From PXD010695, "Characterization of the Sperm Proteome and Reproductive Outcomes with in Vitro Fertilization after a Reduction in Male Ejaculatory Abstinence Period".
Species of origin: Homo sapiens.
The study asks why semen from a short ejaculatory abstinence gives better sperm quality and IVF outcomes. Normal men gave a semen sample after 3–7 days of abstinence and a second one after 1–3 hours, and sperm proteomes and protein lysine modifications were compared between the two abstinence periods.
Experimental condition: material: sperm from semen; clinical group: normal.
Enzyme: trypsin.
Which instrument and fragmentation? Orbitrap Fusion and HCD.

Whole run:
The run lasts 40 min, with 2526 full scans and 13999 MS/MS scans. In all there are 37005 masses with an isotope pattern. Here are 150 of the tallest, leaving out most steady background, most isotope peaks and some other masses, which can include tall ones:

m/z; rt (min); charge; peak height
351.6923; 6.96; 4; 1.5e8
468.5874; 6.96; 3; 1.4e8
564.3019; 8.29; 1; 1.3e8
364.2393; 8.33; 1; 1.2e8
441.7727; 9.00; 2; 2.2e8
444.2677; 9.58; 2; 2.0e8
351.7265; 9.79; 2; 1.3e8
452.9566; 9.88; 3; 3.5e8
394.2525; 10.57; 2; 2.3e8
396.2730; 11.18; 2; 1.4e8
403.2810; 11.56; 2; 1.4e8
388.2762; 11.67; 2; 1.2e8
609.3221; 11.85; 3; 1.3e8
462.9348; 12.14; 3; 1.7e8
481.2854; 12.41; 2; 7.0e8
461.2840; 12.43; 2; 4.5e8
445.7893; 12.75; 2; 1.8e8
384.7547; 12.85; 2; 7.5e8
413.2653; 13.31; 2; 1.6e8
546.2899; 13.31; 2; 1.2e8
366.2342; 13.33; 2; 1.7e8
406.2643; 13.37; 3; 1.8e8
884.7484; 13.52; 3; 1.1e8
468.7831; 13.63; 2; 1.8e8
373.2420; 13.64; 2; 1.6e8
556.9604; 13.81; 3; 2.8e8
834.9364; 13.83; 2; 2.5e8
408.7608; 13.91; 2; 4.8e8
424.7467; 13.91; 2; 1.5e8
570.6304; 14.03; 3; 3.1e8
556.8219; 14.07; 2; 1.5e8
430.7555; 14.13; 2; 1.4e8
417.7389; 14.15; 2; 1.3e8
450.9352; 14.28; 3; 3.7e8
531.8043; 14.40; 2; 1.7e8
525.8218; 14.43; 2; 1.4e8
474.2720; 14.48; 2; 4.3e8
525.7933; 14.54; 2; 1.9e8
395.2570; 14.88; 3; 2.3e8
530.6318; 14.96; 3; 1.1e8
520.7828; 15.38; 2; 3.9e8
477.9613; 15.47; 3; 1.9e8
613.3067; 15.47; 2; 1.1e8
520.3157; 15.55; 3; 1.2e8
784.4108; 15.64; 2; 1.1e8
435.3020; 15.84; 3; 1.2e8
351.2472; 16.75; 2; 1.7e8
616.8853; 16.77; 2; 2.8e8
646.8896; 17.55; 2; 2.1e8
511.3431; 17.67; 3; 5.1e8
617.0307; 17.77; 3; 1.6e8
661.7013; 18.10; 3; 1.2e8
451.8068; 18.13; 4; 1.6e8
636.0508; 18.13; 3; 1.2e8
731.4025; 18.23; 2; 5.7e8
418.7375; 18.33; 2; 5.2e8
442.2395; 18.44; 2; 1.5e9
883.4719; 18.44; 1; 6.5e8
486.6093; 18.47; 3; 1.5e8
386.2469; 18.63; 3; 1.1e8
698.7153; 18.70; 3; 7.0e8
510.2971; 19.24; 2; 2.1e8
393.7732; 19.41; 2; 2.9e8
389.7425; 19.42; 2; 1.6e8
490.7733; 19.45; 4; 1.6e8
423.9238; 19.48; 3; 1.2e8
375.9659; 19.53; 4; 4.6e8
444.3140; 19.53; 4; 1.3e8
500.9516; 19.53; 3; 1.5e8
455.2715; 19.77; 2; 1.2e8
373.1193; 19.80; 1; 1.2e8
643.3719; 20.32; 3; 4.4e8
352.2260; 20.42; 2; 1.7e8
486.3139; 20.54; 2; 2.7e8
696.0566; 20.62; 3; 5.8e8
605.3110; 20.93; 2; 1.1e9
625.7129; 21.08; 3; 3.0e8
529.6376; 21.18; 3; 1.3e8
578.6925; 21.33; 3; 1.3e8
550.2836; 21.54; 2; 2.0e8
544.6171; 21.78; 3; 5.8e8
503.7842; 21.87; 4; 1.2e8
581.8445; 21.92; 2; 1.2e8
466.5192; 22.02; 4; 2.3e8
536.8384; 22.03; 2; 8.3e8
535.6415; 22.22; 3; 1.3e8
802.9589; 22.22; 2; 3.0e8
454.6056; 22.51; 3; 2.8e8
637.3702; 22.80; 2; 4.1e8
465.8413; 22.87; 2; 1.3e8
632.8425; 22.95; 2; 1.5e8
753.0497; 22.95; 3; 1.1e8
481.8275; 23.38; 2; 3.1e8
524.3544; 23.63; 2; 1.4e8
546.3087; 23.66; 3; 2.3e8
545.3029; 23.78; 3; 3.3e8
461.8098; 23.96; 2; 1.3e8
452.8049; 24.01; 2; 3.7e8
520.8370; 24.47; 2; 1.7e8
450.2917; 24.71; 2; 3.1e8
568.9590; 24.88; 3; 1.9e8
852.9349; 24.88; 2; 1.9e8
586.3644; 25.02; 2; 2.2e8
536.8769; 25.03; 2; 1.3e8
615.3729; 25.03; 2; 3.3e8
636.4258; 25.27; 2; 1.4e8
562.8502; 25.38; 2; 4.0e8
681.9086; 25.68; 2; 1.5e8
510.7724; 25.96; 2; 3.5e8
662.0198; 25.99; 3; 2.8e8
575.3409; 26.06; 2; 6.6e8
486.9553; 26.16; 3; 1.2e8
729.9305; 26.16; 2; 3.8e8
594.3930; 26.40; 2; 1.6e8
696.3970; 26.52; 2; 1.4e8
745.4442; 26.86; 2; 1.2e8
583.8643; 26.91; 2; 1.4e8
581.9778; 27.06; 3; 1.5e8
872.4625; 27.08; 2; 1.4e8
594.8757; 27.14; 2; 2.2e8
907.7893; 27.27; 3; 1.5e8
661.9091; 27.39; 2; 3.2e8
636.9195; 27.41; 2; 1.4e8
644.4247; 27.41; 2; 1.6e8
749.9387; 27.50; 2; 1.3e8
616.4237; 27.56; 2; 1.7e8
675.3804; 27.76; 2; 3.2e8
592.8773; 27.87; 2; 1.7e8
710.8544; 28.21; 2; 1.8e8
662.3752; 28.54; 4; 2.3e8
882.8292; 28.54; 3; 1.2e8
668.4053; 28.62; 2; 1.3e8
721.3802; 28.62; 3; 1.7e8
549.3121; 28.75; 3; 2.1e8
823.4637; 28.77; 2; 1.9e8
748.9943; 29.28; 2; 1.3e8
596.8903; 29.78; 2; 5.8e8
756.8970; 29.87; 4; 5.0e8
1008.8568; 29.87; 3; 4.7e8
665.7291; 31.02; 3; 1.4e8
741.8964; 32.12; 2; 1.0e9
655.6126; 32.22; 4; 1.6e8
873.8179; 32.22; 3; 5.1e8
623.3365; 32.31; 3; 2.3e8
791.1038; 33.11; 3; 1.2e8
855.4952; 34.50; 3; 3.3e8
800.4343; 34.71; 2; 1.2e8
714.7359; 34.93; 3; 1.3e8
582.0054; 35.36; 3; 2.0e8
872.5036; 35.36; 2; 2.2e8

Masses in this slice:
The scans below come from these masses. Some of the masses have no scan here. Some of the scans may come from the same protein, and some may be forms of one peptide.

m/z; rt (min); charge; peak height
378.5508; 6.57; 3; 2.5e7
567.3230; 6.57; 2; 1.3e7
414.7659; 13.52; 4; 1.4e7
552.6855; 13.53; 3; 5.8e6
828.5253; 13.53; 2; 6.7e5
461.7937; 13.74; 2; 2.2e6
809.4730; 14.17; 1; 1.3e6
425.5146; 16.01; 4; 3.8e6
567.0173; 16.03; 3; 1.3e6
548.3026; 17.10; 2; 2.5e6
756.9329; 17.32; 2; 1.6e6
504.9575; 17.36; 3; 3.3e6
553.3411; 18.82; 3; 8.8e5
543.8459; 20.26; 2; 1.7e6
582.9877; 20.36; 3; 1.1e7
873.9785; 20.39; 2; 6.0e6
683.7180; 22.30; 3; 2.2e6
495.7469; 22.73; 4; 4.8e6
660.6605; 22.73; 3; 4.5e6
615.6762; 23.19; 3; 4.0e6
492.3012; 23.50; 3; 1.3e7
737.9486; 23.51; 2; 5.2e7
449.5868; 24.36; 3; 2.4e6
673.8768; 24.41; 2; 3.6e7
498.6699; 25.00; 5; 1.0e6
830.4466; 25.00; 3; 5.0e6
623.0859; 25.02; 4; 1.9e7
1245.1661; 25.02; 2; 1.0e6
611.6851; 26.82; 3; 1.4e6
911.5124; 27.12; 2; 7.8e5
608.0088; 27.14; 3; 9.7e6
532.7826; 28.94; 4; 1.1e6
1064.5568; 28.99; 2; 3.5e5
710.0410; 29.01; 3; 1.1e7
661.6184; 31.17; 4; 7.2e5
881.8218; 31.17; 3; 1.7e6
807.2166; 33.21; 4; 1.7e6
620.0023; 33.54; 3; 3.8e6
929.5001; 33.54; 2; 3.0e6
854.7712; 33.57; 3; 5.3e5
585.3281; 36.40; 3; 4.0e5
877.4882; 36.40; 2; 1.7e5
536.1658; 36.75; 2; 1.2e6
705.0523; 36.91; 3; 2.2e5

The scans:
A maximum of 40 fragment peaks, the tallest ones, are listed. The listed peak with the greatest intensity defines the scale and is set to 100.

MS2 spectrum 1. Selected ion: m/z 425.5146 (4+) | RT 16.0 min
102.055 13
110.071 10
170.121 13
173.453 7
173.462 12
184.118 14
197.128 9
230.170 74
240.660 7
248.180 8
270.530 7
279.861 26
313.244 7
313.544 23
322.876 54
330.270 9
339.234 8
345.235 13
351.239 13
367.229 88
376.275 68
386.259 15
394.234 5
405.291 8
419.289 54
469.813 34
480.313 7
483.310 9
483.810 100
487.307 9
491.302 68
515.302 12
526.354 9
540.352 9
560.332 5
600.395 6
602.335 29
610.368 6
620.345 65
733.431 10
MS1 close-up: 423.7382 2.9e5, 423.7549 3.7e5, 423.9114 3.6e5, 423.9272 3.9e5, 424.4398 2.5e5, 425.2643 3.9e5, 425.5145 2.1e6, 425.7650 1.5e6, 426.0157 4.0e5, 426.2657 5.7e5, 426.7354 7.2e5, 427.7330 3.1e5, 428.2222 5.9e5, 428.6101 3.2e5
Matched peaks:
376.275: y(1)
491.302: y(2)
620.345: y(3)
733.431: y(4)
610.368: y(6)^2+
367.229: b(1)
184.118: b(1)^2+
480.313: b(2)
240.660: b(2)^2+
419.289: b(3)^2+
279.861: b(3)^3+
483.810: b(4)^2+
322.876: b(4)^3+
540.352: b(5)^2+
602.335: y(3)-H2O
339.234: a(1)
487.307: internal-K[TMT6plex]E
600.395: internal-LK[TMT6plex]E
102.055: imm. E
110.071: imm. H
230.170: whole tag
Best match: [TMT6plex]-HLK[TMT6plex]EIEDK[TMT6plex], 99%
From: Dynein axonemal heavy chain 3 (DNAH3, Q8TD57)

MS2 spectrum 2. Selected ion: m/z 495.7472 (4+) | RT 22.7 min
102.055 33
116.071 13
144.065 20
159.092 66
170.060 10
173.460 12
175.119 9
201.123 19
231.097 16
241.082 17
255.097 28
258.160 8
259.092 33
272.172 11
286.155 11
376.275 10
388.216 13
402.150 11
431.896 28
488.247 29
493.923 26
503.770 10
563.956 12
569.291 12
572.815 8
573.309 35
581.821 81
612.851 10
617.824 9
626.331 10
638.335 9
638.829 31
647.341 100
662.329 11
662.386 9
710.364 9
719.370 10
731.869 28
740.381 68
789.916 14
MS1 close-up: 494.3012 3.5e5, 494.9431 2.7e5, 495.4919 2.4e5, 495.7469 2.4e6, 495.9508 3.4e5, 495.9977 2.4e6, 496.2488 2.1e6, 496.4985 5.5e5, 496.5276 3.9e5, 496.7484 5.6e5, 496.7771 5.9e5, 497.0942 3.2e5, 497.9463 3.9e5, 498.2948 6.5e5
Matched peaks:
175.119: y(1)
272.172: y(2)
662.386: y(5)
581.821: y(9)^2+
388.216: y(9)^3+
647.341: y(10)^2+
431.896: y(10)^3+
740.381: y(11)^2+
493.923: y(11)^3+
789.916: y(12)^2+
144.065: b(1)
402.150: b(3)
572.815: y(9)-H2O^2+
573.309: y(9)-NH3^2+
638.335: y(10)-H2O^2+
638.829: y(10)-NH3^2+
731.869: y(11)-NH3^2+
255.097: b(2)-H2O
116.071: a(1)
231.097: internal-EE-CO
241.082: internal-EE-H2O
258.160: internal-VW-CO
259.092: internal-EE
286.155: internal-VW
102.055: imm. E
159.092: imm. W
Best match: [Acetyl]-TEEVWMGTWRPHRPR, 99%
From: Ciliary microtubule associated protein 1A (CIMAP1A, Q96PU9)

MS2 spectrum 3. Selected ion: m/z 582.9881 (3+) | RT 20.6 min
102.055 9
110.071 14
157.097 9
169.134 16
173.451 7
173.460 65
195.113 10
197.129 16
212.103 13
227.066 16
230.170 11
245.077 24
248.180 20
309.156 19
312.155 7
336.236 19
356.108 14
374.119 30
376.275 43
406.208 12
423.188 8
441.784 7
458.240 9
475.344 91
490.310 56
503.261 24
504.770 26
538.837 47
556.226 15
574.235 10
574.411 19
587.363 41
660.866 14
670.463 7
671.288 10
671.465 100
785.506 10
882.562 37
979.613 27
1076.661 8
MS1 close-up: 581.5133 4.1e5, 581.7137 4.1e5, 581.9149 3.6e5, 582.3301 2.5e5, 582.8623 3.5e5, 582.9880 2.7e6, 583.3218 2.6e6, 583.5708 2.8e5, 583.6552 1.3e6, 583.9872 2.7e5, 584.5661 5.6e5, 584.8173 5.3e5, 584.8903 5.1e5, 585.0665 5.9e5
Matched peaks:
376.275: y(1)
475.344: y(2)
574.411: y(3)
671.465: y(4)
336.236: y(4)^2+
785.506: y(5)
882.562: y(6)
441.784: y(6)^2+
979.613: y(7)
490.310: y(7)^2+
1076.661: y(8)
538.837: y(8)^2+
587.363: y(9)^2+
245.077: b(2)
374.119: b(3)
574.235: b(5)
671.288: b(6)
227.066: b(2)-H2O
356.108: b(3)-H2O
556.226: b(5)-H2O
102.055: a(1)
169.134: internal-PV-CO
195.113: internal-PP
197.129: internal-PV
212.103: internal-PN
309.156: internal-PPN
406.208: internal-PPPN
503.261: internal-PPPPN
230.170: whole tag
Best match: EDEISPPPPNPVVK[TMT6plex], 99%
From: cAMP-dependent protein kinase type I-alpha regulatory subunit (PRKAR1A, P10644)

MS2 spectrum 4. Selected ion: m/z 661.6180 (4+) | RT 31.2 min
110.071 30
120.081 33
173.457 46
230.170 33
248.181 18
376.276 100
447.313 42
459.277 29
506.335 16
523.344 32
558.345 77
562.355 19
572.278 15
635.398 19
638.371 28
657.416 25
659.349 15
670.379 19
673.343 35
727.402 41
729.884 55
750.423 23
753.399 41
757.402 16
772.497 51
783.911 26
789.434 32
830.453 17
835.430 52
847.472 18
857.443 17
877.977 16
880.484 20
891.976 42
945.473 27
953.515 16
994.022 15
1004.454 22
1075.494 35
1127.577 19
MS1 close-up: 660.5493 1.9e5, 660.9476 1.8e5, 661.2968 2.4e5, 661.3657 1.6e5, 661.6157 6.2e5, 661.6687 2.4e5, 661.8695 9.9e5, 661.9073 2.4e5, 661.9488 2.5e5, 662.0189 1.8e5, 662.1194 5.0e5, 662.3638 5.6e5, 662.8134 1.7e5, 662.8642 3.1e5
Matched peaks:
376.276: y(1)
523.344: y(2)
638.371: y(3)
753.399: y(4)
953.515: y(6)
994.022: y(13)^2+
459.277: b(3)
558.345: b(4)
657.416: b(5)
789.434: b(11)^2+
880.484: b(13)-H2O^2+
120.081: imm. F
230.170: whole tag
Best match: [TMT6plex]-GTAVVN[Deamidated]GEFK[TMT6plex]DLSLDDFK[TMT6plex], 90%
From: Thioredoxin-dependent peroxide reductase, mitochondrial (PRDX3, P30048)

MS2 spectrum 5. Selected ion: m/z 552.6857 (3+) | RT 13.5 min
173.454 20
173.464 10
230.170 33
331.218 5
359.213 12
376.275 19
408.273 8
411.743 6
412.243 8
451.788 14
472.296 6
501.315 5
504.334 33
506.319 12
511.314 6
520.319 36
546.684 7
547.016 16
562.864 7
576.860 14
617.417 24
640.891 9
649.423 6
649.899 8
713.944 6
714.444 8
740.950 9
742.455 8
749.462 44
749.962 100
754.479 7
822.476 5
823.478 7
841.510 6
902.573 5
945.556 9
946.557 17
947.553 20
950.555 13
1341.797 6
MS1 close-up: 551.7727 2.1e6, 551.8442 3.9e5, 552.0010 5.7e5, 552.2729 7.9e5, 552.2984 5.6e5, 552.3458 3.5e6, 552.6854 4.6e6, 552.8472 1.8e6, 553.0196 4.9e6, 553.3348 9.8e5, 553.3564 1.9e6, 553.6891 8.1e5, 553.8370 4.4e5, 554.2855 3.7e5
Matched peaks:
376.275: y(1)
504.334: y(2)
617.417: y(3)
754.479: y(4)
841.510: y(5)
649.423: y(7)^2+
359.213: b(1)
408.273: b(3)^2+
902.573: b(4)
451.788: b(4)^2+
520.319: b(5)^2+
576.860: b(6)^2+
640.891: b(7)^2+
511.314: b(5)-H2O^2+
331.218: a(1)
546.684: precursor-H2O^3+
547.016: precursor-NH3^3+
230.170: whole tag
Best match: [TMT6plex]-EK[TMT6plex]VSHLQK[TMT6plex], 99%
From: Lipoprotein lipase (LPL, P06858)

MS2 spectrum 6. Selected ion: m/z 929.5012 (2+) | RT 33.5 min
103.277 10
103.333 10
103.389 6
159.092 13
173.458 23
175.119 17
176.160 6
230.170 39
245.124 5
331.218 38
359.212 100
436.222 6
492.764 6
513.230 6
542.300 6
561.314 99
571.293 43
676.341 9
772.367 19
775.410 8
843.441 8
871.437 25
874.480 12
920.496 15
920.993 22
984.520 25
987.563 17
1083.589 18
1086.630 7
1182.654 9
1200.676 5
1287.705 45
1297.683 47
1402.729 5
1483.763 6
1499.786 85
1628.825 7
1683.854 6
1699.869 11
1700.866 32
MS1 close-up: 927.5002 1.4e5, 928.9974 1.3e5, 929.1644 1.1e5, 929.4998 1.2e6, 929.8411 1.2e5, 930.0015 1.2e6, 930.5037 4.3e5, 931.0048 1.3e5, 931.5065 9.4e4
Matched peaks:
175.119: y(1)
561.314: y(4)
676.341: y(5)
775.410: y(6)
874.480: y(7)
987.563: y(8)
1086.630: y(9)
1200.676: y(10)
1287.705: y(11)
1402.729: y(12)
1499.786: y(13)
359.212: b(1)
571.293: b(3)
772.367: b(5)
871.437: b(6)
984.520: b(7)
1083.589: b(8)
1182.654: b(9)
1297.683: b(10)
1483.763: b(11)
245.124: y(2)-NH3
331.218: a(1)
843.441: a(6)
920.496: precursor-H2O^2+
920.993: precursor-NH3^2+
513.230: internal-PDSNV
159.092: imm. W
230.170: whole tag
Best match: [TMT6plex]-EPDSNVIVVDWLSR, 99%
From: Lipoprotein lipase (LPL, P06858)

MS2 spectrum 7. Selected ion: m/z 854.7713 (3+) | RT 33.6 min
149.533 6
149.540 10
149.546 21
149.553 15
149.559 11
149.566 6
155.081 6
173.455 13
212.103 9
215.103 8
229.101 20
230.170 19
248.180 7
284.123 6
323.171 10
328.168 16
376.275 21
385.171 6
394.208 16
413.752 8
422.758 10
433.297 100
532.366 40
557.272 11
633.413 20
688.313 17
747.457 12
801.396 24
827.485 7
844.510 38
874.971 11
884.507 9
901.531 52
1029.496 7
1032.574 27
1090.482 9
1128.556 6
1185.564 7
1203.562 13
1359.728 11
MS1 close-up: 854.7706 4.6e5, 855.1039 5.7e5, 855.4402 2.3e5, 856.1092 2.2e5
Matched peaks:
376.275: y(1)
433.297: y(2)
532.366: y(3)
633.413: y(4)
747.457: y(5)
844.510: y(6)
422.758: y(6)^2+
901.531: y(7)
1032.574: y(8)
1359.728: y(11)
215.103: b(2)
1090.482: b(11)
1203.562: b(12)
827.485: y(6)-NH3
413.752: y(6)-H2O^2+
884.507: y(7)-NH3
284.123: b(3)-H2O
385.171: b(4)-H2O
1185.564: b(12)-H2O
155.081: internal-PG
212.103: internal-PN
229.101: internal-PM
323.171: internal-PGPA
328.168: internal-PMV
394.208: internal-PGPAA
557.272: internal-PGPAAY
230.170: whole tag
Best match: VDSTPGPAAYMLPMVMGPNTVGK[TMT6plex], 99%
From: Ciliary microtubule associated protein 1A (CIMAP1A, Q96PU9)

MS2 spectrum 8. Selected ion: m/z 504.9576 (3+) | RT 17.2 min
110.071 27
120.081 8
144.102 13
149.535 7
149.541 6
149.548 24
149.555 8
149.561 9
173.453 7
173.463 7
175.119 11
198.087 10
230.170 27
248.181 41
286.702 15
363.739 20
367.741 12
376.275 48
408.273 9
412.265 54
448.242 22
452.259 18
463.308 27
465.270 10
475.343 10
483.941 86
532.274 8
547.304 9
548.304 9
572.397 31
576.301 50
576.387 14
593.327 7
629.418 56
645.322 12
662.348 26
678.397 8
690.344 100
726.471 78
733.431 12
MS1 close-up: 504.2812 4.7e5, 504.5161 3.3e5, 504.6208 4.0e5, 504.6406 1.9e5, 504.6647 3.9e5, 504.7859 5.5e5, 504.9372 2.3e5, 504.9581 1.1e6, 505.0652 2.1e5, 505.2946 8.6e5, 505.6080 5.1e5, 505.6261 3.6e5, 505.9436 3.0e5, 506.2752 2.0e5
Matched peaks:
376.275: y(1)
475.343: y(2)
572.397: y(3)
286.702: y(3)^2+
629.418: y(4)
726.471: y(5)
363.739: y(5)^2+
412.265: y(6)^2+
448.242: b(2)
576.301: b(3)
690.344: b(4)
548.304: a(3)
662.348: a(4)
230.170: whole tag
Best match: [TMT6plex]-SMQNPPGPVK[TMT6plex], 99%
From: Dynein axonemal heavy chain 3 (DNAH3, Q8TD57)

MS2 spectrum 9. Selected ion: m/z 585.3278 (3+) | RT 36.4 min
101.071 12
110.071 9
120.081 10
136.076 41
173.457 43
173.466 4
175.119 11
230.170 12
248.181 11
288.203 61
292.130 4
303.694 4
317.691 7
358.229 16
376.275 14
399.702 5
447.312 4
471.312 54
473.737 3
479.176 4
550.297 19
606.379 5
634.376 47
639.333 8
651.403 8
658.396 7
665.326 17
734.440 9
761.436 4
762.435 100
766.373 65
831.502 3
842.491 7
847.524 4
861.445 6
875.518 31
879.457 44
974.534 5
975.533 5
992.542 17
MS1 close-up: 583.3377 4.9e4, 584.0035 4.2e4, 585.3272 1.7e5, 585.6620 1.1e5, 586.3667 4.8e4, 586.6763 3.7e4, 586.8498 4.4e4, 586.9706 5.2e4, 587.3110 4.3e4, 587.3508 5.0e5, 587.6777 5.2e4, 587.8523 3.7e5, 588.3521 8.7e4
Matched peaks:
175.119: y(1)
288.203: y(2)
550.297: y(4)
665.326: y(5)
766.373: y(6)
879.457: y(7)
992.542: y(8)
358.229: b(1)
471.312: b(2)
634.376: b(3)
762.435: b(4)
875.518: b(5)
861.445: y(7)-H2O
974.534: y(8)-H2O
606.379: a(3)
734.440: a(4)
847.524: a(5)
292.130: internal-YQ
479.176: internal-TDFD
101.071: imm. Q
120.081: imm. F
136.076: imm. Y
230.170: whole tag
975.533: y(8)-H2O M+1
Best match: [TMT6plex]-QLYQILTDFDIR, 99%
From: Casein kinase II subunit alpha' (CSNK2A2, P19784)

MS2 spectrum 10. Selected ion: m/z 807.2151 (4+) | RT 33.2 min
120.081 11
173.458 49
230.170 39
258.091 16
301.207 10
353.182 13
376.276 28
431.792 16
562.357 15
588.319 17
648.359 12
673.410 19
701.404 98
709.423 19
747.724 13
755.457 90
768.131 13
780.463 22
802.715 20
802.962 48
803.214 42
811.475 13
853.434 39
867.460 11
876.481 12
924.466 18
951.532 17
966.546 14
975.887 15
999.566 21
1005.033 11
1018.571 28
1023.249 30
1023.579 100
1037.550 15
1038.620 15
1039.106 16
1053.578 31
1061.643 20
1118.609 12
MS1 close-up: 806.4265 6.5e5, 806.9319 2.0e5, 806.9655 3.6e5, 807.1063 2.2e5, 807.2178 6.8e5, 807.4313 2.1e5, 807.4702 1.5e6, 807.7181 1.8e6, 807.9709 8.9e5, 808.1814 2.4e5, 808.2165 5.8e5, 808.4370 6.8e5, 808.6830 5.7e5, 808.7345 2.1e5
Matched peaks:
376.276: y(1)
431.792: y(3)^2+
802.962: y(9)^2+
1038.620: y(11)^2+
768.131: y(13)^3+
975.887: y(18)^3+
301.207: b(1)
648.359: b(4)
924.466: b(6)
1037.550: b(7)
811.475: b(10)^2+
1005.033: b(13)^2+
802.715: precursor-H2O^4+
120.081: imm. F
230.170: whole tag
Best match: [TMT6plex]-AFAEFELINK[TMT6plex]EEELLEK[TMT6plex]EK[TMT6plex], 99%
From: Dynein axonemal heavy chain 3 (DNAH3, Q8TD57)

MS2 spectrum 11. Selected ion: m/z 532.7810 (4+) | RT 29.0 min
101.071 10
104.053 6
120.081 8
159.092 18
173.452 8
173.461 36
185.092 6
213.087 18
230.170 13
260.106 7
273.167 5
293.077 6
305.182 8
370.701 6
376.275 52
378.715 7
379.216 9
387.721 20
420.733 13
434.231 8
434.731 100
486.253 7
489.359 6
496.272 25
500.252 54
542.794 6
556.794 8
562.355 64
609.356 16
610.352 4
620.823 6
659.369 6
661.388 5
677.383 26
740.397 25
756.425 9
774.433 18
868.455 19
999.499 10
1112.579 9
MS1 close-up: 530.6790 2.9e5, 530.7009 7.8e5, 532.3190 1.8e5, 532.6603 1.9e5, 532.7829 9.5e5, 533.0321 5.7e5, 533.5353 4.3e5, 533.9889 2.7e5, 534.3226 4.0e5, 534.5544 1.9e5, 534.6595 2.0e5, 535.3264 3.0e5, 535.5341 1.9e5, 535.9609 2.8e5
Matched peaks:
376.275: y(1)
562.355: y(2)
677.383: y(3)
774.433: y(4)
387.721: y(4)^2+
496.272: b(2)
609.356: b(3)
305.182: b(3)^2+
740.397: b(4)
370.701: b(4)^2+
868.455: b(5)
434.731: b(5)^2+
999.499: b(6)
500.252: b(6)^2+
1112.579: b(7)
556.794: b(7)^2+
620.823: b(8)^2+
273.167: y(2)-NH3^2+
659.369: y(3)-H2O
756.425: y(4)-H2O
378.715: y(4)-H2O^2+
185.092: internal-PD-CO
213.087: internal-PD
260.106: internal-MQ
101.071: imm. Q
104.053: imm. M
159.092: imm. W
230.170: whole tag
Best match: [TMT6plex]-EHIMQMLQNPDWK[TMT6plex], 99%
From: Importin-5 (IPO5, O00410)

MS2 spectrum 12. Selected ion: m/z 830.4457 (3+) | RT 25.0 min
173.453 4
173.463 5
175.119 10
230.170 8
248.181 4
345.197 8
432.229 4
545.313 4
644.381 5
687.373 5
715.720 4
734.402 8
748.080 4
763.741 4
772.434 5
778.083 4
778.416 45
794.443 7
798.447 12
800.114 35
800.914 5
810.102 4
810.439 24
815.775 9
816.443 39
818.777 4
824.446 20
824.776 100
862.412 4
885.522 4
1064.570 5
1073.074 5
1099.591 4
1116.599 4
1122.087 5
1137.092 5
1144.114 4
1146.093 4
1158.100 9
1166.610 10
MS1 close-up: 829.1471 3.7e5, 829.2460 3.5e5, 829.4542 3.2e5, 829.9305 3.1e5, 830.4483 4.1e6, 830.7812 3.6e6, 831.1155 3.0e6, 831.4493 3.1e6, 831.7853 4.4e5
Matched peaks:
175.119: y(1)
734.402: y(6)
1116.599: y(9)
1073.074: y(18)^2+
715.720: y(18)^3+
345.197: b(1)
432.229: b(2)
545.313: b(3)
644.381: b(4)
772.434: b(5)
885.522: b(6)
687.373: b(10)^2+
1064.570: y(18)-NH3^2+
824.446: precursor-H2O^3+
824.776: precursor-NH3^3+
230.170: whole tag
Best match: [TMT6plex]-DSIVQLC[Carbamidomethyl]TARPERPMAFLR, 99%
From: cAMP-dependent protein kinase type I-alpha regulatory subunit (PRKAR1A, P10644)

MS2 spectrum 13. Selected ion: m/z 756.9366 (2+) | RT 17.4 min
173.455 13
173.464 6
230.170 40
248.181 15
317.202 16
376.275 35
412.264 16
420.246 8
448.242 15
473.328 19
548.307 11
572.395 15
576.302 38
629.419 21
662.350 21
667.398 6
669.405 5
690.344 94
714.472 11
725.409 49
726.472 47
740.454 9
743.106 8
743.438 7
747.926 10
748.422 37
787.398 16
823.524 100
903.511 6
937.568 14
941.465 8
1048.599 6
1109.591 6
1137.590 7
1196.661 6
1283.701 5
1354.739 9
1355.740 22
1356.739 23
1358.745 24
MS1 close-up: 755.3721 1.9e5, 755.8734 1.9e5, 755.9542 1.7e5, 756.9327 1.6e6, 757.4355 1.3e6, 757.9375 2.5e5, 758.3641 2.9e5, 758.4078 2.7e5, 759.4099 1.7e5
Same neutral mass as scan 8, at another charge and at about the same time. Shared peaks include that scan's b(2), b(3), b(4), y(1), y(3), y(4), y(5) and y(6)^2+.
Matched peaks:
376.275: y(1)
572.395: y(3)
629.419: y(4)
726.472: y(5)
823.524: y(6)
412.264: y(6)^2+
937.568: y(7)
1196.661: y(9)
317.202: b(1)
448.242: b(2)
576.302: b(3)
690.344: b(4)
787.398: b(5)
941.465: b(7)
1137.590: b(9)
1048.599: y(8)-NH3
420.246: a(2)
548.307: a(3)
662.350: a(4)
1109.591: a(9)
747.926: precursor-H2O^2+
748.422: precursor-NH3^2+
230.170: whole tag
Best match: [TMT6plex]-SMQNPPGPVK[TMT6plex], 99%
From: Dynein axonemal heavy chain 3 (DNAH3, Q8TD57)

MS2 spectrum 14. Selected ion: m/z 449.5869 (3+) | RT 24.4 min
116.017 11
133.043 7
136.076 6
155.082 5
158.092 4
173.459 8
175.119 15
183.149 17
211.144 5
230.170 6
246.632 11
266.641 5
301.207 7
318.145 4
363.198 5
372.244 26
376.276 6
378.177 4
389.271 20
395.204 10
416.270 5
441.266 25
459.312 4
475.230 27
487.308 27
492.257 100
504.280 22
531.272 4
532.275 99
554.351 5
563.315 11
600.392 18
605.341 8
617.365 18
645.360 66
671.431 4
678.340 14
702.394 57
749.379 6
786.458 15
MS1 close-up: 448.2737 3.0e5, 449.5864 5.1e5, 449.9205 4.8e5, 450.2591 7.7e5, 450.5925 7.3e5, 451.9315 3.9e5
Matched peaks:
175.119: y(1)
395.204: y(3)
492.257: y(4)
246.632: y(4)^2+
605.341: y(5)
702.394: y(6)
301.207: b(1)
372.244: b(2)
532.275: b(3)
645.360: b(4)
158.092: y(1)-NH3
378.177: y(3)-NH3
475.230: y(4)-NH3
504.280: a(3)
617.365: a(4)
155.082: internal-PG
183.149: internal-LP-CO
211.144: internal-LP
318.145: internal-PGY
133.043: imm. C(cam)
136.076: imm. Y
230.170: whole tag
Best match: [TMT6plex]-AAC[Carbamidomethyl]LPLPGYR, 99%
From: Plastin-2 (LCP1, P13796)

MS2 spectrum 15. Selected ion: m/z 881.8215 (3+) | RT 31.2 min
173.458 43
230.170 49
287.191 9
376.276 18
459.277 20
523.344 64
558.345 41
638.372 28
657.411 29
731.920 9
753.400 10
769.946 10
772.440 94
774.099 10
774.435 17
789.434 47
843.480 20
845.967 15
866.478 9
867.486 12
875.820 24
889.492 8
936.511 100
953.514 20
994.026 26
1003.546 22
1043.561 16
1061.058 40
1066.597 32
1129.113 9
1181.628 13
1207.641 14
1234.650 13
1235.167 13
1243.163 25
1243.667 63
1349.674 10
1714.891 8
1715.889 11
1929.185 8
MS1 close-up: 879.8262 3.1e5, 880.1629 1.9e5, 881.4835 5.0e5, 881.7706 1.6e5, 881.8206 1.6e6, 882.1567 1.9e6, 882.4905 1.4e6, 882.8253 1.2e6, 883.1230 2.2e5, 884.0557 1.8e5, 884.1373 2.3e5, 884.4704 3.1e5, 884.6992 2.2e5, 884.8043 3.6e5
Same neutral mass as scan 4, at another charge and at about the same time. Shared peaks include that scan's b(5), b(11)^2+, y(1), y(2), y(3), y(4), y(6) and y(13)^2+.
Matched peaks:
376.276: y(1)
523.344: y(2)
638.372: y(3)
753.400: y(4)
866.478: y(5)
953.514: y(6)
1066.597: y(7)
1181.628: y(8)
769.946: y(9)^2+
843.480: y(10)^2+
936.511: y(12)^2+
994.026: y(13)^2+
1043.561: y(14)^2+
287.191: b(1)
459.277: b(3)
558.345: b(4)
657.411: b(5)
772.440: b(6)
731.920: b(10)^2+
789.434: b(11)^2+
845.967: b(12)^2+
889.492: b(13)^2+
1003.546: b(15)^2+
1061.058: b(16)^2+
875.820: precursor-H2O^3+
230.170: whole tag
Best match: [TMT6plex]-GTAVVN[Deamidated]GEFK[TMT6plex]DLSLDDFK[TMT6plex], 99%
From: Thioredoxin-dependent peroxide reductase, mitochondrial (PRDX3, P30048)

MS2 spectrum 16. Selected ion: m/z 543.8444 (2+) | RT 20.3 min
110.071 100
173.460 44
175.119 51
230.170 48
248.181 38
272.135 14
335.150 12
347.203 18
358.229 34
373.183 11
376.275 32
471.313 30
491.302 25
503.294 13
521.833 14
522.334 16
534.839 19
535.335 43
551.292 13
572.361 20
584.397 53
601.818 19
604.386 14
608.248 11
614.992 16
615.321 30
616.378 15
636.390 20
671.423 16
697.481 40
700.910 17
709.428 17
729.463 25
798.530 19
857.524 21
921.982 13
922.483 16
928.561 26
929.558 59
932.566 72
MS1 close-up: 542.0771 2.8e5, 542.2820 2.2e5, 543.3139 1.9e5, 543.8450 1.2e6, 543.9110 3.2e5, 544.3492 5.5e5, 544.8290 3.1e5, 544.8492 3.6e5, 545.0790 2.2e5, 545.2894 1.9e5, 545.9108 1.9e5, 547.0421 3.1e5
Matched peaks:
175.119: y(1)
503.294: y(4)
616.378: y(5)
729.463: y(6)
358.229: b(1)
471.313: b(2)
584.397: b(3)
697.481: b(4)
798.530: b(5)
272.135: y(2)-NH3
373.183: y(3)-NH3
534.839: precursor-H2O^2+
535.335: precursor-NH3^2+
230.170: whole tag
Best match: [TMT6plex]-QLILTNR, 99%
From: Deleted in lung and esophageal cancer protein 1 (DLEC1, Q9Y238)

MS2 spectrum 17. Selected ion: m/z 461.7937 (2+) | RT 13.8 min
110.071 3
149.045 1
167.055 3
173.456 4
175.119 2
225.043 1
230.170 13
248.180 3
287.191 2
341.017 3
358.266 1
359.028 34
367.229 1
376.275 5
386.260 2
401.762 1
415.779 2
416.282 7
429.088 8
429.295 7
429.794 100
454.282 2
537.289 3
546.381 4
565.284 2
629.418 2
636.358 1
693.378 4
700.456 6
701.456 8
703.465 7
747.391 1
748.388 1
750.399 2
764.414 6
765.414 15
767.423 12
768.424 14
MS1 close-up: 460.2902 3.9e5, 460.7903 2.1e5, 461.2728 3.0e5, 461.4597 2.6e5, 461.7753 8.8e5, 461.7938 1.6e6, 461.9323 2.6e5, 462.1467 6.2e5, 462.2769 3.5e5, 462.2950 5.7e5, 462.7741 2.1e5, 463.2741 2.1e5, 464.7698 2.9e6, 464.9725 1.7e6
Matched peaks: -
Best match: no reliable match

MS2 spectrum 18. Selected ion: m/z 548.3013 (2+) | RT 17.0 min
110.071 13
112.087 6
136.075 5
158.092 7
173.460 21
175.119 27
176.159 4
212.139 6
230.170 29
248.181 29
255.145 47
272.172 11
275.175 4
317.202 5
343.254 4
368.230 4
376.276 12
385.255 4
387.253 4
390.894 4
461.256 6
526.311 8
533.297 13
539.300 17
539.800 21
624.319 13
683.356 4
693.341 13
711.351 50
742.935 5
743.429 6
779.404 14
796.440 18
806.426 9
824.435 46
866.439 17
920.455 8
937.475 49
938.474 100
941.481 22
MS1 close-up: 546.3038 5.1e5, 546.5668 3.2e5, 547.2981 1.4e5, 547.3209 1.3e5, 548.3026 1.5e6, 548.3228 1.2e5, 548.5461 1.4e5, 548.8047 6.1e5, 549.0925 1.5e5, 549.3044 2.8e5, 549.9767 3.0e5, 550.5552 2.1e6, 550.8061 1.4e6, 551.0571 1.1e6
Matched peaks:
175.119: y(1)
272.172: y(2)
385.255: y(3)
779.404: y(7)
317.202: b(1)
461.256: b(3)
624.319: b(4)
711.351: b(5)
824.435: b(6)
158.092: y(1)-NH3
255.145: y(2)-NH3
368.230: y(3)-NH3
693.341: b(5)-H2O
806.426: b(6)-H2O
683.356: a(5)
796.440: a(6)
539.300: precursor-H2O^2+
112.087: imm. R-NH3
136.075: imm. Y
230.170: whole tag
539.800: precursor-H2O^2+ M+1
Best match: [TMT6plex]-SGSYSLPR, 99%
From: Specifically androgen-regulated gene protein (SARG, Q9BW04)

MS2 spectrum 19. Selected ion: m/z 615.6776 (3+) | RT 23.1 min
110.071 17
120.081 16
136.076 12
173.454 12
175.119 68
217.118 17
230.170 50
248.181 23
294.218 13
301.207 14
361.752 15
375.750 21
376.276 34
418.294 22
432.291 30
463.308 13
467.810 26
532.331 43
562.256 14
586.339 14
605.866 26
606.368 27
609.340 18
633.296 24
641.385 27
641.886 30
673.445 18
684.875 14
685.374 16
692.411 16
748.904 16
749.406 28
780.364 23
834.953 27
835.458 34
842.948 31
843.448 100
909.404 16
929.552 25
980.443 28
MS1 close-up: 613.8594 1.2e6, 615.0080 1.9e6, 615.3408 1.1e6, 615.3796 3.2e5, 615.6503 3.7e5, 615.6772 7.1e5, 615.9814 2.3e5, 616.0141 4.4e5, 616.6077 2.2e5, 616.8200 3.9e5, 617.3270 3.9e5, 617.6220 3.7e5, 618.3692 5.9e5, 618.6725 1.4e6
Matched peaks:
376.276: y(1)
463.308: y(2)
673.445: y(4)
586.339: b(3)
230.170: whole tag
Best match: [TMT6plex]-QEVPIC[Carbamidomethyl]TDPISK[TMT6plex], 90%
From: Constitutive coactivator of peroxisome proliferator-activated receptor gamma (FAM120B, Q96EK7)

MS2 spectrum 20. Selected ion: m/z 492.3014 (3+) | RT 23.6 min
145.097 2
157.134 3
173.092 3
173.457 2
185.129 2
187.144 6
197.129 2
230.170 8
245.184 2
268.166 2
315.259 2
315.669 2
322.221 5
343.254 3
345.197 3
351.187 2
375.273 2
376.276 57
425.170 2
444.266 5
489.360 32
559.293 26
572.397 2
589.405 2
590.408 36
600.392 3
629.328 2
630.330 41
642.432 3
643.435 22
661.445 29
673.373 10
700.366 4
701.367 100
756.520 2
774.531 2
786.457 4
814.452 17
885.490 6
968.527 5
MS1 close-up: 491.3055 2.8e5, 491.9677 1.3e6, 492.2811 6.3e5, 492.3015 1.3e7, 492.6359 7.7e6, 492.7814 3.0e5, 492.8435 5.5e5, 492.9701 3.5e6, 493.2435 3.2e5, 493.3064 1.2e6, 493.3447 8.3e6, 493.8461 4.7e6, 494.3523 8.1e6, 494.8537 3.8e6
Matched peaks:
376.276: y(1)
489.360: y(2)
245.184: y(2)^2+
590.408: y(3)
661.445: y(4)
814.452: b(5)
885.490: b(6)
572.397: y(3)-H2O
643.435: y(4)-H2O
322.221: y(4)-H2O^2+
700.366: b(4)-NH3
968.527: b(7)-H2O
145.097: internal-AT-CO
173.092: internal-AT
230.170: whole tag
Best match: [TMT6plex]-MAREPATLK[TMT6plex], 98%
From: Apolipoprotein A-V (APOA5, Q6Q788)

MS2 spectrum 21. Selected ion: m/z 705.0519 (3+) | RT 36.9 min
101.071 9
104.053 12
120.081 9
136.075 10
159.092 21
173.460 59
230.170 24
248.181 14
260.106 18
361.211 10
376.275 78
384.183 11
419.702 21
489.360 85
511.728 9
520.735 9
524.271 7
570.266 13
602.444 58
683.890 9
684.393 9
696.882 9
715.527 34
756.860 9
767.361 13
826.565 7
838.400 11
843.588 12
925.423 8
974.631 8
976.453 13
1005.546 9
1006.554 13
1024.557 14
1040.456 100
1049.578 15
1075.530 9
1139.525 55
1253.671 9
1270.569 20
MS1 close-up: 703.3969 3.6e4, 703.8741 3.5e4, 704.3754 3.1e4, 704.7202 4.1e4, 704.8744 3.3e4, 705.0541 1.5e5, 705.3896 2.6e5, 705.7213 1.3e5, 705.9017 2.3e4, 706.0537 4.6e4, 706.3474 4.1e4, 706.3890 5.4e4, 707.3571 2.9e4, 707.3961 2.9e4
Matched peaks:
376.275: y(1)
489.360: y(2)
602.444: y(3)
715.527: y(4)
843.588: y(5)
974.631: y(6)
524.271: b(2)
767.361: b(4)
838.400: b(5)
925.423: b(6)
1040.456: b(7)
1139.525: b(8)
1270.569: b(9)
826.565: y(5)-NH3
976.453: b(7)-CH4SO
1075.530: b(8)-CH4SO
260.106: internal-MQ
101.071: imm. Q
104.053: imm. M
120.081: imm. F
230.170: whole tag
Best match: [TMT6plex]-FM[Oxidation]QDASDVMQLLLK[TMT6plex], 99%
From: Importin-5 (IPO5, O00410)

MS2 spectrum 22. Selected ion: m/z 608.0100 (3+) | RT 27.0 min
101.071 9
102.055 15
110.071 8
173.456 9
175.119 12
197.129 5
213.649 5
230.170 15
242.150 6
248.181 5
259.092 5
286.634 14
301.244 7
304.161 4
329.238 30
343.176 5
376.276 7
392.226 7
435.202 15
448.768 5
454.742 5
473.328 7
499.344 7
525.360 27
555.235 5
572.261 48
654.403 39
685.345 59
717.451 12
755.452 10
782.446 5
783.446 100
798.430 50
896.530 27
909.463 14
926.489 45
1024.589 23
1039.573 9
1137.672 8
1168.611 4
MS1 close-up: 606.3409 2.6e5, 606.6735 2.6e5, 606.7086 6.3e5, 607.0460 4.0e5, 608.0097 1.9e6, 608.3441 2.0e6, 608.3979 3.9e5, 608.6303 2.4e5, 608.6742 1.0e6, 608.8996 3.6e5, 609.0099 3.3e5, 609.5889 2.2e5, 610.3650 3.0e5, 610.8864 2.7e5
Matched peaks:
175.119: y(1)
304.161: y(2)
435.202: y(3)
572.261: y(4)
286.634: y(4)^2+
685.345: y(5)
343.176: y(5)^2+
798.430: y(6)
926.489: y(7)
1039.573: y(8)
1168.611: y(9)
329.238: b(1)
525.360: b(3)
654.403: b(4)
783.446: b(5)
896.530: b(6)
1024.589: b(7)
1137.672: b(8)
555.235: y(4)-NH3
909.463: y(7)-NH3
454.742: y(7)-H2O^2+
301.244: a(1)
755.452: a(5)
197.129: internal-PV
242.150: internal-IQ
259.092: internal-EE
101.071: imm. Q
102.055: imm. E
110.071: imm. H
230.170: whole tag
Best match: [TMT6plex]-VPVEEIQIIHMER, 99%
From: Protein DDI1 homolog 1 (DDI1, Q8WTU0)

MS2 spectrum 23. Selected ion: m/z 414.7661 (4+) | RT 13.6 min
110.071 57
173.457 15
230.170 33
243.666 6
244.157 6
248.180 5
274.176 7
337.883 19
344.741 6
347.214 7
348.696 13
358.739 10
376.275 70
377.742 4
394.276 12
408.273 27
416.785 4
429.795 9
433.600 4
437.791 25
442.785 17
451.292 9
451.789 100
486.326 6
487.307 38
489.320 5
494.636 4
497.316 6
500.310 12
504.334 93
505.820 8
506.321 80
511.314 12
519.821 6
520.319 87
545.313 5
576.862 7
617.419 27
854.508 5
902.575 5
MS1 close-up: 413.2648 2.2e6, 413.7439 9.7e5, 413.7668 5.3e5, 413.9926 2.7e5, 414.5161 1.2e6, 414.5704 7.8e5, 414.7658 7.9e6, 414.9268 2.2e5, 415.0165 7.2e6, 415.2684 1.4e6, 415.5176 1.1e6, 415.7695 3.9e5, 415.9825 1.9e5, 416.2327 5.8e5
Same neutral mass as scan 5, in a different charge state and at about the same time. Recurring here: scan 5's b(3)^2+, b(4), b(4)^2+, b(5)^2+, b(6)^2+, y(1), y(2) and y(3).
Matched peaks:
376.275: y(1)
504.334: y(2)
617.419: y(3)
377.742: y(4)^2+
358.739: b(2)^2+
408.273: b(3)^2+
902.575: b(4)
451.789: b(4)^2+
520.319: b(5)^2+
347.214: b(5)^3+
576.862: b(6)^2+
486.326: y(2)-H2O
487.307: y(2)-NH3
244.157: y(2)-NH3^2+
442.785: b(4)-H2O^2+
511.314: b(5)-H2O^2+
110.071: imm. H
230.170: whole tag
Best match: [TMT6plex]-EK[TMT6plex]VSHLQK[TMT6plex], 99%
From: Lipoprotein lipase (LPL, P06858)

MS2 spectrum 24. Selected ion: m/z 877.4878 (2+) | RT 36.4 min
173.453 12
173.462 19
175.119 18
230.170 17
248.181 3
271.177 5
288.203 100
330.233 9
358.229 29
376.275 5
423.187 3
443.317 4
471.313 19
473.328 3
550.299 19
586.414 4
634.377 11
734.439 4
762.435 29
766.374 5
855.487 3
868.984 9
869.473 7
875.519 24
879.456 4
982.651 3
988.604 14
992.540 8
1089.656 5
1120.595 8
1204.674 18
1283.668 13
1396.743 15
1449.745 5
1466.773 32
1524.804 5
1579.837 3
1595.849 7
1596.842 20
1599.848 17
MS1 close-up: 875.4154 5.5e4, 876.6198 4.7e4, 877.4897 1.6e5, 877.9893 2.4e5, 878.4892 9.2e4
Same neutral mass as scan 9, at another charge and at about the same time. The peaks in common include that scan's b(4), b(5), y(1), y(2), y(4), y(6), y(7) and y(8).
Matched peaks:
175.119: y(1)
288.203: y(2)
550.299: y(4)
766.374: y(6)
879.456: y(7)
992.540: y(8)
1120.595: y(9)
1283.668: y(10)
1396.743: y(11)
358.229: b(1)
471.313: b(2)
634.377: b(3)
762.435: b(4)
875.519: b(5)
988.604: b(6)
1089.656: b(7)
1204.674: b(8)
1466.773: b(10)
271.177: y(2)-NH3
1449.745: b(10)-NH3
330.233: a(1)
443.317: a(2)
734.439: a(4)
230.170: whole tag
Best match: [TMT6plex]-QLYQILTDFDIR, 99%
From: Casein kinase II subunit alpha' (CSNK2A2, P19784)

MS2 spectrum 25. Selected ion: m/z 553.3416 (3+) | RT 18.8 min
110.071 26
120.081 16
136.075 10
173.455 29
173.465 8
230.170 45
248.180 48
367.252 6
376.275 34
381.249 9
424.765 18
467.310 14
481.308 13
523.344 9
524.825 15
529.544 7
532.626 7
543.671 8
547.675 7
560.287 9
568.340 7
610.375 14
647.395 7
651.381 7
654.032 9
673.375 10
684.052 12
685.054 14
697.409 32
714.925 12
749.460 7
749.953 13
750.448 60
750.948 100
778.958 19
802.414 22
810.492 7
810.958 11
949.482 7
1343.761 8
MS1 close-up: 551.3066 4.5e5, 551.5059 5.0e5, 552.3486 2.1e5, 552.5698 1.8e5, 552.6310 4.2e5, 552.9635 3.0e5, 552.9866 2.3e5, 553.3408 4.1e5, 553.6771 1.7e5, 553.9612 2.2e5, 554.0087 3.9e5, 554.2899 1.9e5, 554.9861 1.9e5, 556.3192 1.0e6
Matched peaks:
376.275: y(1)
523.344: y(2)
610.375: y(3)
697.409: y(4)
810.492: y(5)
381.249: b(3)^2+
424.765: b(4)^2+
481.308: b(5)^2+
524.825: b(6)^2+
568.340: b(7)^2+
120.081: imm. F
230.170: whole tag
Best match: [TMT6plex]-K[TMT6plex]SSSISSFK[TMT6plex], 99%
From: Plastin-2 (LCP1, P13796)

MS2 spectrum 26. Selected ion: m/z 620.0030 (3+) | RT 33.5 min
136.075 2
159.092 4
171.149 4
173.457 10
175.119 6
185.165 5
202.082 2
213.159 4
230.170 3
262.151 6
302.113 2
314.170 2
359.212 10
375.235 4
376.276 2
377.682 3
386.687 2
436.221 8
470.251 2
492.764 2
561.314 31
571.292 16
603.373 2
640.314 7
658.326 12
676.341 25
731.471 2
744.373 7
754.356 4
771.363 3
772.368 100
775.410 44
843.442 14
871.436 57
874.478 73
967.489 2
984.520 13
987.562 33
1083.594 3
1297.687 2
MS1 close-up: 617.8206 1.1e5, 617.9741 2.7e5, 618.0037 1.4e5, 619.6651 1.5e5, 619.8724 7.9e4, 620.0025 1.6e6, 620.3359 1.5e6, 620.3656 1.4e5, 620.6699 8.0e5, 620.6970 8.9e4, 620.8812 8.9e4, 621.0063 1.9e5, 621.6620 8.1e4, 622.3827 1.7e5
The same neutral mass as scan 6, in a different charge state and at about the same time. Shared peaks include that scan's b(8), b(10), y(1), y(4), y(5), y(6), y(7) and y(8).
Matched peaks:
175.119: y(1)
262.151: y(2)
375.235: y(3)
561.314: y(4)
676.341: y(5)
775.410: y(6)
874.478: y(7)
987.562: y(8)
359.212: b(1)
571.292: b(3)
658.326: b(4)
772.368: b(5)
871.436: b(6)
984.520: b(7)
1083.594: b(8)
1297.687: b(10)
640.314: b(4)-H2O
754.356: b(5)-H2O
967.489: b(7)-NH3
744.373: a(5)
843.442: a(6)
185.165: internal-VI-CO
202.082: internal-SN
213.159: internal-VI
302.113: internal-DW
314.170: internal-VVD
159.092: imm. W
230.170: whole tag
Best match: [TMT6plex]-EPDSNVIVVDWLSR, 99%
From: Lipoprotein lipase (LPL, P06858)

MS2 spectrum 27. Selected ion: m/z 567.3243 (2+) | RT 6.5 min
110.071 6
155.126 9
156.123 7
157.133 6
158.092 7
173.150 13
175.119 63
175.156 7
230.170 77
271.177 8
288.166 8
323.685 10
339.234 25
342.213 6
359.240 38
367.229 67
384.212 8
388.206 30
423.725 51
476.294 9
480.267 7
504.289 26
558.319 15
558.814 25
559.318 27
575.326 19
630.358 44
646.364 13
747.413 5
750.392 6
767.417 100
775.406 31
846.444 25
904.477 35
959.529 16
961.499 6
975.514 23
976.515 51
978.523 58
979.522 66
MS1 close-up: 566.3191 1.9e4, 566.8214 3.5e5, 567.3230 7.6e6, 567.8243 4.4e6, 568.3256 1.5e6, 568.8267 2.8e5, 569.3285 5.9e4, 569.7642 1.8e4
Matched peaks:
175.119: y(1)
359.240: y(3)
559.318: y(5)
630.358: y(6)
767.417: y(7)
384.212: y(7)^2+
367.229: b(1)
504.289: b(2)
575.326: b(3)
646.364: b(4)
323.685: b(4)^2+
775.406: b(5)
388.206: b(5)^2+
846.444: b(6)
423.725: b(6)^2+
959.529: b(7)
480.267: b(7)^2+
158.092: y(1)-NH3
271.177: y(2)-NH3
342.213: y(3)-NH3
750.392: y(7)-NH3
339.234: a(1)
476.294: a(2)
747.413: a(5)
558.319: precursor-H2O^2+
558.814: precursor-NH3^2+
110.071: imm. H
230.170: whole tag
Best match: [TMT6plex]-HHAAEALR, 99%
From: Isoform 2 of Elongation factor 1-delta (EEF1D, P29692-2)

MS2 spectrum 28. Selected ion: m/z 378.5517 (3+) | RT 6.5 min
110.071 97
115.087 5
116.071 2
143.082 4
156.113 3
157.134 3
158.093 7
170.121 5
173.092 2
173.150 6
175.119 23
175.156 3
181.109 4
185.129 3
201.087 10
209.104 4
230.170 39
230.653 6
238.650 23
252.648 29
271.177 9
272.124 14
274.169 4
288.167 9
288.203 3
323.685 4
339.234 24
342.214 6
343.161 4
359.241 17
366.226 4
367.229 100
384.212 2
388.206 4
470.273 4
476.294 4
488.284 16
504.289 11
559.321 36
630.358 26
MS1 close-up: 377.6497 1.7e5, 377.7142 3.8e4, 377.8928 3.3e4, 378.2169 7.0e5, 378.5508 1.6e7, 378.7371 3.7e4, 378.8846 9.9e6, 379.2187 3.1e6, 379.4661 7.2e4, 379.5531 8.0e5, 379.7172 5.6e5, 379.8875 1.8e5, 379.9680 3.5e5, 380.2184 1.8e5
The same neutral mass as scan 27, in a different charge state and at about the same time. Recurring here: that scan's b(2), b(4)^2+, b(5)^2+, y(1), y(3), y(5), y(6) and y(7)^2+.
Matched peaks:
175.119: y(1)
288.203: y(2)
359.241: y(3)
488.284: y(4)
559.321: y(5)
630.358: y(6)
384.212: y(7)^2+
367.229: b(1)
504.289: b(2)
252.648: b(2)^2+
288.167: b(3)^2+
323.685: b(4)^2+
388.206: b(5)^2+
158.093: y(1)-NH3
271.177: y(2)-NH3
342.214: y(3)-NH3
470.273: y(4)-H2O
339.234: a(1)
476.294: a(2)
115.087: internal-AA-CO
143.082: internal-AA
157.134: internal-AL-CO
173.092: internal-AE-CO
181.109: internal-HA-CO
185.129: internal-AL
201.087: internal-AE
209.104: internal-HA
272.124: internal-AAE
343.161: internal-AAEA
110.071: imm. H
230.170: whole tag
Best match: [TMT6plex]-HHAAEALR, 99%
From: Isoform 2 of Elongation factor 1-delta (EEF1D, P29692-2)

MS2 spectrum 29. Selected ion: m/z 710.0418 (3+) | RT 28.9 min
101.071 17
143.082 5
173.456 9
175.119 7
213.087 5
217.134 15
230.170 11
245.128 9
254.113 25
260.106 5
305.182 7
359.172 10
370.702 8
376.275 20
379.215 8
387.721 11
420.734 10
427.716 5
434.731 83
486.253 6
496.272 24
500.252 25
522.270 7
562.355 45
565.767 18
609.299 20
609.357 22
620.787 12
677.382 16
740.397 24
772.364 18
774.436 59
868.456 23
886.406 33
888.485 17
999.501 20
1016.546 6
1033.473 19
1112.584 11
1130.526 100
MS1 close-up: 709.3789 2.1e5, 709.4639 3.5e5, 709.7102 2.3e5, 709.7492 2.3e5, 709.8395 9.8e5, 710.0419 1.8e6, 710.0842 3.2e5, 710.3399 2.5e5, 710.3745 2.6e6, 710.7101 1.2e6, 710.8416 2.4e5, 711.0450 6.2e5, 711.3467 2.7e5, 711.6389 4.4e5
The same neutral mass as scan 11, at another charge and at about the same time. The peaks in common include that scan's b(6), b(6)^2+, b(7), y(1), y(2), y(3), y(4) and y(4)^2+.
Matched peaks:
376.275: y(1)
562.355: y(2)
677.382: y(3)
774.436: y(4)
387.721: y(4)^2+
888.485: y(5)
1016.546: y(6)
496.272: b(2)
609.357: b(3)
305.182: b(3)^2+
740.397: b(4)
370.702: b(4)^2+
868.456: b(5)
434.731: b(5)^2+
999.501: b(6)
500.252: b(6)^2+
1112.584: b(7)
213.087: internal-PD
260.106: internal-MQ
101.071: imm. Q
230.170: whole tag
Best match: [TMT6plex]-EHIMQMLQNPDWK[TMT6plex], 99%
From: Importin-5 (IPO5, O00410)

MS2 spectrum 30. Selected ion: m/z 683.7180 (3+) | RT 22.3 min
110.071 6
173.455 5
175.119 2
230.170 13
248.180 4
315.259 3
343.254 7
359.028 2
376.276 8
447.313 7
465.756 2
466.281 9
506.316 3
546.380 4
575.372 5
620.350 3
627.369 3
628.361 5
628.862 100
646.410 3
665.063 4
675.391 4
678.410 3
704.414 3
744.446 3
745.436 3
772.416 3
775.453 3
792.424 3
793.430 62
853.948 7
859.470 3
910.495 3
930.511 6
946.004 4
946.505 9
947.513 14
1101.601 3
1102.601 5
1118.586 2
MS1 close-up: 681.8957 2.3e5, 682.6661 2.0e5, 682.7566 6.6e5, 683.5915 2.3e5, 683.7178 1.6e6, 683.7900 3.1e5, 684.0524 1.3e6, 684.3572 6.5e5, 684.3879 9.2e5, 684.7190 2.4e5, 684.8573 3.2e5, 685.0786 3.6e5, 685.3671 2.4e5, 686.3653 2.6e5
Matched peaks:
376.276: y(1)
447.313: y(2)
575.372: y(3)
646.410: y(4)
775.453: y(5)
466.281: y(6)^2+
628.862: y(9)^2+
772.416: y(12)^2+
853.948: y(13)^2+
343.254: b(1)
506.316: b(2)
793.430: b(5)
1118.586: b(8)
620.350: y(9)-NH3^2+
315.259: a(1)
230.170: whole tag
Best match: [TMT6plex]-LYTADPLDREAQAK[TMT6plex], 99%
From: Protein DDI1 homolog 1 (DDI1, Q8WTU0)

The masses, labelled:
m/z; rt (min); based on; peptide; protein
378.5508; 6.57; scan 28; [TMT6plex]-HHAAEALR; EEF1D
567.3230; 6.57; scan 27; [TMT6plex]-HHAAEALR; EEF1D
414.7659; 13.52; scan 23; [TMT6plex]-EK[TMT6plex]VSHLQK[TMT6plex]; LPL
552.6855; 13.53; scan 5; [TMT6plex]-EK[TMT6plex]VSHLQK[TMT6plex]; LPL
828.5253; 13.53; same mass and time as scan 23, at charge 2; [TMT6plex]-EK[TMT6plex]VSHLQK[TMT6plex]; LPL
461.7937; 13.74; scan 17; no label; -
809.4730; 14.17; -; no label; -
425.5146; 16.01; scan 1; [TMT6plex]-HLK[TMT6plex]EIEDK[TMT6plex]; DNAH3
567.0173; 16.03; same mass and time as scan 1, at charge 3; [TMT6plex]-HLK[TMT6plex]EIEDK[TMT6plex]; DNAH3
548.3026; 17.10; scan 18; [TMT6plex]-SGSYSLPR; SARG
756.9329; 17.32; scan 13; [TMT6plex]-SMQNPPGPVK[TMT6plex]; DNAH3
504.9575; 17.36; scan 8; [TMT6plex]-SMQNPPGPVK[TMT6plex]; DNAH3
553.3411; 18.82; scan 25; [TMT6plex]-K[TMT6plex]SSSISSFK[TMT6plex]; LCP1
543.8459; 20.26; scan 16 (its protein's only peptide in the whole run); [TMT6plex]-QLILTNR; DLEC1 (rests on one peptide)
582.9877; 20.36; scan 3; EDEISPPPPNPVVK[TMT6plex]; PRKAR1A
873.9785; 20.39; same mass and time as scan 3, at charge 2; EDEISPPPPNPVVK[TMT6plex]; PRKAR1A
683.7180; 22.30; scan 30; [TMT6plex]-LYTADPLDREAQAK[TMT6plex]; DDI1
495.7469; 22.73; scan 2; [Acetyl]-TEEVWMGTWRPHRPR; CIMAP1A
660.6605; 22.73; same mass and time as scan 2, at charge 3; [Acetyl]-TEEVWMGTWRPHRPR; CIMAP1A
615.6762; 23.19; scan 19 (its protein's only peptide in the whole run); [TMT6plex]-QEVPIC[Carbamidomethyl]TDPISK[TMT6plex]; FAM120B (rests on one peptide)
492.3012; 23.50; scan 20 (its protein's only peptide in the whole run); [TMT6plex]-MAREPATLK[TMT6plex]; APOA5 (rests on one peptide)
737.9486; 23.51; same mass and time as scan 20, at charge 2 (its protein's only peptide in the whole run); [TMT6plex]-MAREPATLK[TMT6plex]; APOA5 (rests on one peptide)
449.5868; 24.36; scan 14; [TMT6plex]-AAC[Carbamidomethyl]LPLPGYR; LCP1
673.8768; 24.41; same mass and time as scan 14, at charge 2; [TMT6plex]-AAC[Carbamidomethyl]LPLPGYR; LCP1
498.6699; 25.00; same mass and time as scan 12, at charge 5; [TMT6plex]-DSIVQLC[Carbamidomethyl]TARPERPMAFLR; PRKAR1A
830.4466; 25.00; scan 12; [TMT6plex]-DSIVQLC[Carbamidomethyl]TARPERPMAFLR; PRKAR1A
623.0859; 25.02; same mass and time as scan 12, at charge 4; [TMT6plex]-DSIVQLC[Carbamidomethyl]TARPERPMAFLR; PRKAR1A
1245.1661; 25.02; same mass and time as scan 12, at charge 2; [TMT6plex]-DSIVQLC[Carbamidomethyl]TARPERPMAFLR; PRKAR1A
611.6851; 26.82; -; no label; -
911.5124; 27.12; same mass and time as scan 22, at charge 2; [TMT6plex]-VPVEEIQIIHMER; DDI1
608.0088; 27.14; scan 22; [TMT6plex]-VPVEEIQIIHMER; DDI1
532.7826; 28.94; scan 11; [TMT6plex]-EHIMQMLQNPDWK[TMT6plex]; IPO5
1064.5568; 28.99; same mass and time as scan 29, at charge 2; [TMT6plex]-EHIMQMLQNPDWK[TMT6plex]; IPO5
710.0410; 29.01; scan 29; [TMT6plex]-EHIMQMLQNPDWK[TMT6plex]; IPO5
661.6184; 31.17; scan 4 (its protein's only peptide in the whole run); [TMT6plex]-GTAVVN[Deamidated]GEFK[TMT6plex]DLSLDDFK[TMT6plex]; PRDX3 (rests on one peptide)
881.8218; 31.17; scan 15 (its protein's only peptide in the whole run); [TMT6plex]-GTAVVN[Deamidated]GEFK[TMT6plex]DLSLDDFK[TMT6plex]; PRDX3 (rests on one peptide)
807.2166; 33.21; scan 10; [TMT6plex]-AFAEFELINK[TMT6plex]EEELLEK[TMT6plex]EK[TMT6plex]; DNAH3
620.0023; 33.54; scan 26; [TMT6plex]-EPDSNVIVVDWLSR; LPL
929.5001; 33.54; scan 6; [TMT6plex]-EPDSNVIVVDWLSR; LPL
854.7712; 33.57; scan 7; VDSTPGPAAYMLPMVMGPNTVGK[TMT6plex]; CIMAP1A
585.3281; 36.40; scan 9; [TMT6plex]-QLYQILTDFDIR; CSNK2A2
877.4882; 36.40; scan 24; [TMT6plex]-QLYQILTDFDIR; CSNK2A2
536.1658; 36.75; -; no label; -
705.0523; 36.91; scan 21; [TMT6plex]-FM[Oxidation]QDASDVMQLLLK[TMT6plex]; IPO5

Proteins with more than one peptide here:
- Scans 1, 8, 10 and 13: 3 peptides of Dynein axonemal heavy chain 3 (DNAH3, Q8TD57). These scans cover residues 835-853, 2787-2796 and 3234-3241 of its 4116 residues.
- Scans 2 and 7: 2 peptides of Ciliary microtubule associated protein 1A (CIMAP1A, Q96PU9). These scans cover residues 2-16 and 133-155 of its 254 residues.
- Scans 3 and 12: 2 peptides of cAMP-dependent protein kinase type I-alpha regulatory subunit (PRKAR1A, P10644). These scans cover residues 33-51 and 79-92 of its 381 residues.
- Scans 5, 6, 23 and 26: 2 peptides of Lipoprotein lipase (LPL, P06858). These scans cover residues 103-116 and 448-455 of its 475 residues.
- Scans 11, 21 and 29: 2 peptides of Importin-5 (IPO5, O00410). These scans cover residues 361-373 and 573-586 of its 1097 residues.
- Scans 14 and 25: 2 peptides of Plastin-2 (LCP1, P13796). These scans cover residues 40-49 and 534-542 of its 627 residues.
- Scans 22 and 30: 2 peptides of Protein DDI1 homolog 1 (DDI1, Q8WTU0). These scans cover residues 40-52 and 200-213 of its 396 residues.